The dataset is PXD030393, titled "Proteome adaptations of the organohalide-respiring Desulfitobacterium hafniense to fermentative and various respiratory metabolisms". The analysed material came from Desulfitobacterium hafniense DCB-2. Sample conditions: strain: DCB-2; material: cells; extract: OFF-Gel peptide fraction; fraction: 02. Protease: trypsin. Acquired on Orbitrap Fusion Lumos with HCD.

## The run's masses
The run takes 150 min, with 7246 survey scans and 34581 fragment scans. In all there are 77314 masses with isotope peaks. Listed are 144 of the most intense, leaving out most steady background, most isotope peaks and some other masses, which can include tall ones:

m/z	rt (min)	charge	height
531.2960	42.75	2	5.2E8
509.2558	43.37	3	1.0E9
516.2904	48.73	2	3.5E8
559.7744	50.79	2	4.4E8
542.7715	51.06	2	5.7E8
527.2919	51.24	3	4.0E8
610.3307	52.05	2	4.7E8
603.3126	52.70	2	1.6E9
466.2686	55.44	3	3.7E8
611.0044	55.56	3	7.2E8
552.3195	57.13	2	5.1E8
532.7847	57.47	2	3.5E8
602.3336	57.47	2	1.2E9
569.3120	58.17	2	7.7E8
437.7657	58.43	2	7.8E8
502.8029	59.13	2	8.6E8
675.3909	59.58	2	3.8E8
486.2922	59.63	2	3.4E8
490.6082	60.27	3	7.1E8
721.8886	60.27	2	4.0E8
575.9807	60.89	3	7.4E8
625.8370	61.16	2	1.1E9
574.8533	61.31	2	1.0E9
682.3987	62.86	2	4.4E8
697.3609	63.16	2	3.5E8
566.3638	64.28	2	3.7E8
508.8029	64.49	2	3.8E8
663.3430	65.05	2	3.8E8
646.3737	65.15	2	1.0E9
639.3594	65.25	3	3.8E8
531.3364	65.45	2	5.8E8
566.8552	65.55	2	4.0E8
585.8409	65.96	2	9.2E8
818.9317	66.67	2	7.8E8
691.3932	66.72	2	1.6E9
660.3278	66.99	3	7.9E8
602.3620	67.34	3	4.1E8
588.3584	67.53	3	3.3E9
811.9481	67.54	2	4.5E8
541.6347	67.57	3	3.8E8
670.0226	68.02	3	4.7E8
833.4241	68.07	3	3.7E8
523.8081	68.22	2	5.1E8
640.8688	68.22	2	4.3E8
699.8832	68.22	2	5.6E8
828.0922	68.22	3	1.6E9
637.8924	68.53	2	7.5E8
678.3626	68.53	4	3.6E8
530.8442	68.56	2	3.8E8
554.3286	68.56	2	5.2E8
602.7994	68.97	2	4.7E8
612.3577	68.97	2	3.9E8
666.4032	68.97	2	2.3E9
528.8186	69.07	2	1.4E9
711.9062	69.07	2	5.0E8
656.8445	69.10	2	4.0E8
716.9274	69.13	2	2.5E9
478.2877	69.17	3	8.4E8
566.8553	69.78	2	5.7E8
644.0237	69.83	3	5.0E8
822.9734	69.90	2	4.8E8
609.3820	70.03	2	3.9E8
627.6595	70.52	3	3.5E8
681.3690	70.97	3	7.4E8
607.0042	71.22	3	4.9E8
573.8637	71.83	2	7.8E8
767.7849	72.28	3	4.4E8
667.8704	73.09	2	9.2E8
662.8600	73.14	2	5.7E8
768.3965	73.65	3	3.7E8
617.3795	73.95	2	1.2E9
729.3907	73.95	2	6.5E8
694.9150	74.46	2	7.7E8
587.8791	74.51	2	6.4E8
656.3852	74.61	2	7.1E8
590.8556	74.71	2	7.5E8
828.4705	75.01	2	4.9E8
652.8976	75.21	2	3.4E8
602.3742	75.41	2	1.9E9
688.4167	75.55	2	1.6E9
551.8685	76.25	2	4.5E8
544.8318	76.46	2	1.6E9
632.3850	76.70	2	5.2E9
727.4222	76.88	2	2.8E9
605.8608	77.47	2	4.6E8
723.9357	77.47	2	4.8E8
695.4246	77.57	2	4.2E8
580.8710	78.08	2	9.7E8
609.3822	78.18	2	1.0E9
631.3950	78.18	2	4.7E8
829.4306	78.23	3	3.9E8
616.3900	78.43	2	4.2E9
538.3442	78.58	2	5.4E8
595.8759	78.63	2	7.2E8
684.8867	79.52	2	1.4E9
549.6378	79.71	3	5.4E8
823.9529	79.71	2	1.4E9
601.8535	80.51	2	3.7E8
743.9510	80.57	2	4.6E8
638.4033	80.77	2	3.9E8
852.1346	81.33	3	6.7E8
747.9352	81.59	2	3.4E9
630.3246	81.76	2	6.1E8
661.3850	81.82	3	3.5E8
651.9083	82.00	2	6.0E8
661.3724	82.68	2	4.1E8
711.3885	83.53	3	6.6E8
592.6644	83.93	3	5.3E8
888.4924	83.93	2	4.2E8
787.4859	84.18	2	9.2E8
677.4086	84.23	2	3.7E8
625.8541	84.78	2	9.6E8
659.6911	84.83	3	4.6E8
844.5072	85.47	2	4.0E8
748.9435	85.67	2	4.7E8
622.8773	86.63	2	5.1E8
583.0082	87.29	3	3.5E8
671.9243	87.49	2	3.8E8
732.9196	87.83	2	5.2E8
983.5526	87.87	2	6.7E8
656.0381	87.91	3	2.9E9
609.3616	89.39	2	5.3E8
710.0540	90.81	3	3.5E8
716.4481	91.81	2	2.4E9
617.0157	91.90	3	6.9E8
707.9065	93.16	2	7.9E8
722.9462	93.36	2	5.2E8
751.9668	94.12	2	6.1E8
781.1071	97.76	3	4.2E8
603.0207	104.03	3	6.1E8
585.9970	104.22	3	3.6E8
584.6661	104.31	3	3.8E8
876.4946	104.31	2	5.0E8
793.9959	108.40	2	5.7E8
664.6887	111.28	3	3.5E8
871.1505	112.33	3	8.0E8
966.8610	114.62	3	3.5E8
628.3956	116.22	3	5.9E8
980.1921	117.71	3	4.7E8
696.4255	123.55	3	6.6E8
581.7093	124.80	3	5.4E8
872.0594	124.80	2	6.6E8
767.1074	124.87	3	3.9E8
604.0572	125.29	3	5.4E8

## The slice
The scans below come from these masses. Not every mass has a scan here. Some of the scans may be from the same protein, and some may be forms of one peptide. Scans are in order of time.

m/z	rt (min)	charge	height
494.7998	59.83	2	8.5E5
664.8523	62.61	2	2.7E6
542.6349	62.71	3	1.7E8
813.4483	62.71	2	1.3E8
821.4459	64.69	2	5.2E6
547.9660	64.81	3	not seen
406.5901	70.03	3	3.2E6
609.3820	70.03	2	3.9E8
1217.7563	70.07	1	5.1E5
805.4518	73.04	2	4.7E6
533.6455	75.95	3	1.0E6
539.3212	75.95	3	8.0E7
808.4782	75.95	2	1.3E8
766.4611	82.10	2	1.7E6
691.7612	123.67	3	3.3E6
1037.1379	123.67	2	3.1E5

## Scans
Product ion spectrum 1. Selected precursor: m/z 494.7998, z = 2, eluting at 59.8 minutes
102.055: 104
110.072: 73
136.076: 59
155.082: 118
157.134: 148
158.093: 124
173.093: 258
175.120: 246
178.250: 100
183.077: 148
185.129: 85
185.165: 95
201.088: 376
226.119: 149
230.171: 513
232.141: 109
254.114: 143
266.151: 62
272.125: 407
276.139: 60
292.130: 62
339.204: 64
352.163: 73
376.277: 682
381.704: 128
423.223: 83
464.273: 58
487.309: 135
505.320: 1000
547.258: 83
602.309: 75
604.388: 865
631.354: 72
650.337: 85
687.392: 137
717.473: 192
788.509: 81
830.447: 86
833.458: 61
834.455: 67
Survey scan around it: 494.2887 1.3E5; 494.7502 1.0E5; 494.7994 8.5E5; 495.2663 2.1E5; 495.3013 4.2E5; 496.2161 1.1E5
Ranked matches:
* EAALVEK(+229.16) (0.99)
Marked peaks: 102.055 a1; 157.134 internal AL-CO; 173.093 a2; 183.077 b2-H2O; 185.129 internal AL; 201.088 b2; 230.171 tag ion; 254.114 b3-H2O; 272.125 b3; 376.277 y1; 487.309 y2-H2O; 505.320 y2; 604.388 y3; 717.473 y4; 788.509 y5

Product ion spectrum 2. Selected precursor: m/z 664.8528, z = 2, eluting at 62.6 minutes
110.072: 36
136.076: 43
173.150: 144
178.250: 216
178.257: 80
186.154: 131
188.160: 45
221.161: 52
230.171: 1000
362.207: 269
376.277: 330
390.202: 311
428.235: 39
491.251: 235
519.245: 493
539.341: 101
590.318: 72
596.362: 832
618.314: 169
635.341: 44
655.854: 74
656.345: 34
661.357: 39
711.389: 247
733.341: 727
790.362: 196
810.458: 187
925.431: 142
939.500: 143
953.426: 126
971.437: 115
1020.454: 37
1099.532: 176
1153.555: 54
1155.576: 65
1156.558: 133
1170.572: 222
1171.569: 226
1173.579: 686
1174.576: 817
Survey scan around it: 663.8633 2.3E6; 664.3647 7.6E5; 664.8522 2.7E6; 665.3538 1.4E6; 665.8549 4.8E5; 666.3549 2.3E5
Ranked matches:
* (+229.16)-C(+57.02)EVDGYK(+229.16) (0.99)
Marked peaks: 136.076 imm(Y); 230.171 tag ion; 362.207 a1; 376.277 y1; 390.202 b1; 491.251 a2; 519.245 b2; 539.341 y2; 590.318 a3; 596.362 y3; 618.314 b3; 711.389 y4; 733.341 b4; 790.362 b5; 810.458 y5; 925.431 a6; 939.500 y6; 953.426 b6

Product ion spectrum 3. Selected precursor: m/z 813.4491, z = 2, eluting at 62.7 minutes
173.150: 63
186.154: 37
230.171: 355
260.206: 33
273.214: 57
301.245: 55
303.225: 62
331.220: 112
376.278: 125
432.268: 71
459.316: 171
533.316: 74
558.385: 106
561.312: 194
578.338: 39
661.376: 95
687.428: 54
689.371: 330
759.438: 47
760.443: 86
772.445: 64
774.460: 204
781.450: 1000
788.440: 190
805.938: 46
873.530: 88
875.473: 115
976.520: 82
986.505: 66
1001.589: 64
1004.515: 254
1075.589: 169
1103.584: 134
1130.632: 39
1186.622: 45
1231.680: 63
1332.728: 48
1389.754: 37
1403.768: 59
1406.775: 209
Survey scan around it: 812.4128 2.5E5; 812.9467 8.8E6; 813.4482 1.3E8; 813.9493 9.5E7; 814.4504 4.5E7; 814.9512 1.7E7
Ranked matches:
* (+229.16)-TTEQVSEVM(+15.99)K(+229.16) (0.99)
Marked peaks: 230.171 tag ion; 303.225 a1; 331.220 b1; 376.278 y1; 432.268 b2; 459.316 y2-CH4SO; 533.316 a3; 558.385 y3-CH4SO; 561.312 b3; 661.376 a4; 687.428 y4-CH4SO; 689.371 b4; 760.443 a5; 774.460 y5-CH4SO; 781.450 parent-CH4SO++; 788.440 b5; 873.530 y6-CH4SO; 875.473 b6; 976.520 a7; 986.505 b7-H2O; 1001.589 y7-CH4SO; 1004.515 b7; 1075.589 a8; 1103.584 b8; 1130.632 y8-CH4SO; 1186.622 b9-CH4SO; 1231.680 y9-CH4SO

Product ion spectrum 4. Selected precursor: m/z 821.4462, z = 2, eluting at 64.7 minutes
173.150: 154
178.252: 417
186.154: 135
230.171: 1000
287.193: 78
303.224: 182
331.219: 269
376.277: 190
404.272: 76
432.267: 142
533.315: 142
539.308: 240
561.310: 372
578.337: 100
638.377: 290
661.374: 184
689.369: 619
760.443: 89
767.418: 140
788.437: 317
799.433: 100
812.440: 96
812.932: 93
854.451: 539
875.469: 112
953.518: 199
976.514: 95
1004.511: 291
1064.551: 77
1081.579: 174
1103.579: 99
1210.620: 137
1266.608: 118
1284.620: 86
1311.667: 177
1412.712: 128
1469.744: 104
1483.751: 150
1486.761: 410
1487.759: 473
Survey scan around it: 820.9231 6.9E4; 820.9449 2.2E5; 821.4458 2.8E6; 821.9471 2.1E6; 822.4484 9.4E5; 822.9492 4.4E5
Relative to scan 3, the neutral mass is about 15.99 Da heavier. Shared peaks include scan 3's b2, b3, b4, b5, b6, b7, b8 and y1.
Ranked matches:
* (+229.16)-TTEQVSEVM(+31.99)K(+229.16) (0.90)
Marked peaks: 230.171 tag ion; 303.224 a1; 331.219 b1; 376.277 y1; 404.272 a2; 432.267 b2; 533.315 a3; 539.308 y2; 561.310 b3; 638.377 y3; 661.374 a4; 689.369 b4; 760.443 a5; 767.418 y4; 788.437 b5; 812.440 parent-H2O++; 812.932 parent-NH3++; 854.451 y5; 875.469 b6; 953.518 y6; 976.514 a7; 1004.511 b7; 1064.551 y7-NH3; 1081.579 y7; 1103.579 b8; 1210.620 y8; 1266.608 b9; 1311.667 y9

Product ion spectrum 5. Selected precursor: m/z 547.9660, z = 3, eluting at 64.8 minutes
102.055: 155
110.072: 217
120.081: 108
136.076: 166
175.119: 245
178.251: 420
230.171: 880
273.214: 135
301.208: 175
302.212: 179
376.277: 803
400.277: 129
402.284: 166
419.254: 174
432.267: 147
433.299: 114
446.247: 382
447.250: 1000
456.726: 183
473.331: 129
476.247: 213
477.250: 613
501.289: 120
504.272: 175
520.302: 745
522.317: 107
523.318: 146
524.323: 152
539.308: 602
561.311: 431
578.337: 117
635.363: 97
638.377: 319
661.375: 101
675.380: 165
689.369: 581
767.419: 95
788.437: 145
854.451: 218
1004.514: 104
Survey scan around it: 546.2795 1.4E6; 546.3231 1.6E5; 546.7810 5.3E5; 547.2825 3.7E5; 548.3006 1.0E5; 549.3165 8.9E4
The same neutral mass as scan 4, in a different charge state and at about the same time. The peaks in common include scan 4's b4, b5, b7, y1, y2, y3, y4 and y5.
Ranked matches:
* (+229.16)-TTEQVSEVM(+31.99)K(+229.16) (0.90)
Marked peaks: 102.055 imm(E); 230.171 tag ion; 376.277 y1; 432.267 b2; 539.308 y2; 561.311 b3; 638.377 y3; 661.375 a4; 689.369 b4; 767.419 y4; 788.437 b5; 854.451 y5; 1004.514 b7

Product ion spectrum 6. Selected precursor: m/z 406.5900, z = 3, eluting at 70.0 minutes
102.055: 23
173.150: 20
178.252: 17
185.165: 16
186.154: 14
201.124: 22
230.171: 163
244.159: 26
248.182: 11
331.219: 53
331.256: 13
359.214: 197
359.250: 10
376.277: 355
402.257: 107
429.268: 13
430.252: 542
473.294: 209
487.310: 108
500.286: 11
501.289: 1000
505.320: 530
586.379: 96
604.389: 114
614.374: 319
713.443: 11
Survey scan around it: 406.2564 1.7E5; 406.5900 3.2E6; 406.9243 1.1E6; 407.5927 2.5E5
Relative to scan 1, this peptide measures about 229.16 Da heavier. The peaks in common include that scan's y1, y2 and y3. Moved by the same mass: that scan's b2 to 430.252, b3 to 501.289.
Ranked matches:
* (+229.16)-EAALVEK(+229.16) (0.99)
Marked peaks: 102.055 imm(E); 230.171 tag ion; 244.159 y2-H2O++; 331.219 a1; 359.214 b1; 359.250 y1-NH3; 376.277 y1; 402.257 a2; 430.252 b2; 473.294 a3; 487.310 y2-H2O; 501.289 b3; 505.320 y2; 586.379 y3-H2O; 604.389 y3; 614.374 b4; 713.443 b5

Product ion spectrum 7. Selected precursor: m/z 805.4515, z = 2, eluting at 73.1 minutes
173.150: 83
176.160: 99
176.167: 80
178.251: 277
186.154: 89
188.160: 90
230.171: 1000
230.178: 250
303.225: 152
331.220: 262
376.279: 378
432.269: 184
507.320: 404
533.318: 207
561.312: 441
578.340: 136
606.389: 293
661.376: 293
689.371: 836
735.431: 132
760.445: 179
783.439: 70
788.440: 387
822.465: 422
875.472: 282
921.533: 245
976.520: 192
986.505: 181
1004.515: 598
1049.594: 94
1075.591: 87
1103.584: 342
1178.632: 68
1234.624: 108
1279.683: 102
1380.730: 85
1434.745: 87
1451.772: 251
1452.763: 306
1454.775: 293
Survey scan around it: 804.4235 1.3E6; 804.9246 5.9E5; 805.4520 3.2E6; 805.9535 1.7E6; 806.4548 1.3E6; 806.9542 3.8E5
Compared with scan 3, this peptide measures about 16.00 Da lighter. Recurring here: that scan's b2, b3, b4, b5, b6, b7, b8 and y1.
Ranked matches:
* (+229.16)-TTEQVSEVMK(+229.16) (0.99)
Marked peaks: 230.171 tag ion; 303.225 a1; 331.220 b1; 376.279 y1; 432.269 b2; 507.320 y2; 533.318 a3; 561.312 b3; 606.389 y3; 661.376 a4; 689.371 b4; 735.431 y4; 760.445 a5; 788.440 b5; 822.465 y5; 875.472 b6; 921.533 y6; 976.520 a7; 986.505 b7-H2O; 1004.515 b7; 1049.594 y7; 1075.591 a8; 1103.584 b8; 1178.632 y8; 1234.624 b9; 1279.683 y9

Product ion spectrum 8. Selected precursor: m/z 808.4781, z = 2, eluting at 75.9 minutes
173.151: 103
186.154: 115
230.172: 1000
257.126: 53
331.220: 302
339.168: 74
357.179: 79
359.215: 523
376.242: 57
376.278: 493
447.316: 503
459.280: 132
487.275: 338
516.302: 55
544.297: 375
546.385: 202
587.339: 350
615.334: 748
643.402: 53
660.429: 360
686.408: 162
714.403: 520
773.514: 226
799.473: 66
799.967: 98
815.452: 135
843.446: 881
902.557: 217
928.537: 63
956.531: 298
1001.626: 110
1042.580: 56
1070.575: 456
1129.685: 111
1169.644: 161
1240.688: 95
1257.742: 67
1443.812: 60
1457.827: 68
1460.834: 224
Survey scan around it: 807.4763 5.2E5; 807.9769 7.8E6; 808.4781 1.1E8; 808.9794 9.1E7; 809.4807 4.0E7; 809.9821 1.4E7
Ranked matches:
* (+229.16)-EQGAVEINVAK(+229.16) (0.99)
Marked peaks: 230.172 tag ion; 257.126 internal QGA; 331.220 a1; 339.168 internal EIN-H2O; 357.179 internal EIN; 359.215 b1; 376.278 y1; 447.316 y2; 459.280 a2; 487.275 b2; 516.302 a3; 544.297 b3; 546.385 y3; 587.339 a4; 615.334 b4; 643.402 y4-NH3; 660.429 y4; 686.408 a5; 714.403 b5; 773.514 y5; 799.473 parent-H2O++; 799.967 parent-NH3++; 815.452 a6; 843.446 b6; 902.557 y6; 928.537 a7; 956.531 b7; 1001.626 y7; 1042.580 a8; 1070.575 b8; 1129.685 y9; 1169.644 b9; 1240.688 b10; 1257.742 y10

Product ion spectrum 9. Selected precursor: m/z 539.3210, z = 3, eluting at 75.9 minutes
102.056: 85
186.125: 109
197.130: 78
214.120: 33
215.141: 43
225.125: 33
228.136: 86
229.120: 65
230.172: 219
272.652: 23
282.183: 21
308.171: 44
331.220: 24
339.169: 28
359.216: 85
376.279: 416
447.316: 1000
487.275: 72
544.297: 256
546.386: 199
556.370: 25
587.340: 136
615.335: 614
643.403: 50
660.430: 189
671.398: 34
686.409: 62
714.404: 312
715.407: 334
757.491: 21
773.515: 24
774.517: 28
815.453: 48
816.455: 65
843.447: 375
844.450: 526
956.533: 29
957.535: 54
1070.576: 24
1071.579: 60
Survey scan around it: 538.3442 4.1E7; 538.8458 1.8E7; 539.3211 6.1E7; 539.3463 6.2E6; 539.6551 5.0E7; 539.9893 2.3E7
Same neutral mass as scan 8, at another charge and at about the same time. Shared peaks include that scan's b6, b7, b8, y1, y2, y3, y4 and y5.
Ranked matches:
* (+229.16)-EQGAVEINVAK(+229.16) (0.99)
Marked peaks: 102.056 imm(E); 186.125 internal NV-CO; 214.120 internal NV; 228.136 internal IN; 229.120 internal VE; 230.172 tag ion; 331.220 a1; 359.216 b1; 376.279 y1; 447.316 y2; 487.275 b2; 544.297 b3; 546.386 y3; 587.340 a4; 615.335 b4; 643.403 y4-NH3; 660.430 y4; 686.409 a5; 714.404 b5; 773.515 y5; 815.453 a6; 843.447 b6; 956.533 b7; 1070.576 b8

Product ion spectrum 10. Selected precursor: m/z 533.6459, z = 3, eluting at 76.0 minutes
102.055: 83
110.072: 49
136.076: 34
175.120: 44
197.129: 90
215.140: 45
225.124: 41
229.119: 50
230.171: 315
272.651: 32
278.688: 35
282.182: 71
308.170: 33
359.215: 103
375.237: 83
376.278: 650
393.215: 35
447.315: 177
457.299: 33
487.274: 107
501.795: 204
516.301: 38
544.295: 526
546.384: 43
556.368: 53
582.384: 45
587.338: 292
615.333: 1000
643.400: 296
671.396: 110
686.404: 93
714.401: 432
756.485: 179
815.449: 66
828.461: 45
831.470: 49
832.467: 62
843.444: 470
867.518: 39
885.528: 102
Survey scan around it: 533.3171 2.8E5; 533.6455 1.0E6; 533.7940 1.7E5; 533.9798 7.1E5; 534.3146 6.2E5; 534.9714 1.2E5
Against scan 9, this peptide measures about 17.03 Da lighter. Recurring here: that scan's b2, b3, b4, b5, b6, y1, y2 and y3. Shifted by that mass: scan 9's y4 to 643.400, y5 to 756.485.
Ranked matches:
* (+229.16)-EQGAVEIN(-17.03)VAK(+229.16) (0.75)
Marked peaks: 102.055 imm(E); 229.119 internal VE; 230.171 tag ion; 359.215 b1; 376.278 y1; 447.315 y2; 487.274 b2; 516.301 a3; 544.295 b3; 546.384 y3; 587.338 a4; 615.333 b4; 643.400 y4; 686.404 a5; 714.401 b5; 756.485 y5; 815.449 a6; 843.444 b6; 867.518 y6-H2O; 885.528 y6

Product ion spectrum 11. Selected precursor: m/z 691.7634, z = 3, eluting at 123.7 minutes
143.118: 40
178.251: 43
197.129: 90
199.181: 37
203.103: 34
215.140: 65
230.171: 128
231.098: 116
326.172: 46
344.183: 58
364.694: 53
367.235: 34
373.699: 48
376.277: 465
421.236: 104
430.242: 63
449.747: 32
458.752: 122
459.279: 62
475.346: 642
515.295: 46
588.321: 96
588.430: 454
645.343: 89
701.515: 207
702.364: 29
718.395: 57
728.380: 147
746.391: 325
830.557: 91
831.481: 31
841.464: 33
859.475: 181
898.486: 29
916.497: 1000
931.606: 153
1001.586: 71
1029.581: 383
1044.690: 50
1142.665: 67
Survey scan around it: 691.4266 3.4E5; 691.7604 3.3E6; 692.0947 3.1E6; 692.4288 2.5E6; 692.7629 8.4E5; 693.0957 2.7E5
Ranked matches:
* (+229.16)-TGAEGTLGIITEIIVK(+229.16) (0.99)
Marked peaks: 197.129 internal TL-H2O; 203.103 internal TE-CO; 215.140 internal TL; 230.171 tag ion; 231.098 internal TE; 326.172 internal ITE-H2O; 344.183 internal ITE; 376.277 y1; 459.279 b3; 475.346 y2; 588.321 b4; 588.430 y3; 645.343 b5; 701.515 y4; 718.395 a6; 728.380 b6-H2O; 746.391 b6; 830.557 y5; 831.481 a7; 841.464 b7-H2O; 859.475 b7; 898.486 b8-H2O; 916.497 b8; 931.606 y6; 1001.586 a9; 1029.581 b9; 1044.690 y7; 1142.665 b10

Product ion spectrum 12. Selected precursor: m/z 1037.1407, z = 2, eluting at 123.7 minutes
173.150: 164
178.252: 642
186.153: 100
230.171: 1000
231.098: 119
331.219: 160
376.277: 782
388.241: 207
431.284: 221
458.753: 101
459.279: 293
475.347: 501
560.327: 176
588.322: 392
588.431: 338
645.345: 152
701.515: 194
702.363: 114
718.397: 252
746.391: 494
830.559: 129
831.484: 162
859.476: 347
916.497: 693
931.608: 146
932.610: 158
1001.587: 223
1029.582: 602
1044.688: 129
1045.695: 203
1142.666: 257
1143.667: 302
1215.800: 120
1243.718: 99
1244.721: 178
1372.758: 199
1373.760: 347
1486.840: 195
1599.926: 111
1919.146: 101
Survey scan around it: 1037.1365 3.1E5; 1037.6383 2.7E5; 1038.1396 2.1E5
The same neutral mass as scan 11, at another charge and at about the same time. Shared peaks include that scan's b10, y1, y2, y3, y4, y5, y6 and y7.
Ranked matches:
* (+229.16)-TGAEGTLGIITEIIVK(+229.16) (0.99)
Marked peaks: 230.171 tag ion; 231.098 internal TE; 331.219 b1; 376.277 y1; 388.241 b2; 431.284 a3; 459.279 b3; 475.347 y2; 560.327 a4; 588.322 b4; 588.431 y3; 645.345 b5; 701.515 y4; 718.397 a6; 746.391 b6; 830.559 y5; 831.484 a7; 859.476 b7; 916.497 b8; 931.608 y6; 932.610 y6 isotope; 1001.587 a9; 1029.582 b9; 1044.688 y7; 1142.666 b10; 1143.667 b10 isotope; 1243.718 b11; 1372.758 b12

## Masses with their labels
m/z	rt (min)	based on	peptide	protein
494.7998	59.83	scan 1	EAALVEK(+229.16)	FAD linked oxidase domain protein (B8FWM1)
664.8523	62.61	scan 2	(+229.16)-C(+57.02)EVDGYK(+229.16)	FAD linked oxidase domain protein (B8FWM1)
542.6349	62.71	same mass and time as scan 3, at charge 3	(+229.16)-TTEQVSEVM(+15.99)K(+229.16)	FAD linked oxidase domain protein (B8FWM1)
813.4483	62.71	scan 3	(+229.16)-TTEQVSEVM(+15.99)K(+229.16)	FAD linked oxidase domain protein (B8FWM1)
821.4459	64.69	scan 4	(+229.16)-TTEQVSEVM(+31.99)K(+229.16)	FAD linked oxidase domain protein (B8FWM1)
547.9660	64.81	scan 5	(+229.16)-TTEQVSEVM(+31.99)K(+229.16)	FAD linked oxidase domain protein (B8FWM1)
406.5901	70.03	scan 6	(+229.16)-EAALVEK(+229.16)	FAD linked oxidase domain protein (B8FWM1)
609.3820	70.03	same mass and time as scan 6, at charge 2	(+229.16)-EAALVEK(+229.16)	FAD linked oxidase domain protein (B8FWM1)
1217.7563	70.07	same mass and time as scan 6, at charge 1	(+229.16)-EAALVEK(+229.16)	FAD linked oxidase domain protein (B8FWM1)
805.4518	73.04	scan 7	(+229.16)-TTEQVSEVMK(+229.16)	FAD linked oxidase domain protein (B8FWM1)
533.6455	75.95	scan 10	(+229.16)-EQGAVEIN(-17.03)VAK(+229.16) (uncertain)	FAD linked oxidase domain protein (B8FWM1), if the peptide is right
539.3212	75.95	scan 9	(+229.16)-EQGAVEINVAK(+229.16)	FAD linked oxidase domain protein (B8FWM1)
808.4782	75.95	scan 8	(+229.16)-EQGAVEINVAK(+229.16)	FAD linked oxidase domain protein (B8FWM1)
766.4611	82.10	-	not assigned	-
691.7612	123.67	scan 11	(+229.16)-TGAEGTLGIITEIIVK(+229.16)	FAD linked oxidase domain protein (B8FWM1)
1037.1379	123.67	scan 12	(+229.16)-TGAEGTLGIITEIIVK(+229.16)	FAD linked oxidase domain protein (B8FWM1)

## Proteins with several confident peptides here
- Scans 1, 2, 3, 4, 5, 6, 7, 8, 9, 11 and 12: 5 peptides of FAD linked oxidase domain protein (Dhaf_4518, B8FWM1). These scans cover residues 50-59, 198-213, 280-286, 292-298 and 302-312 of its 462 residues. Scan 10 may belong here too.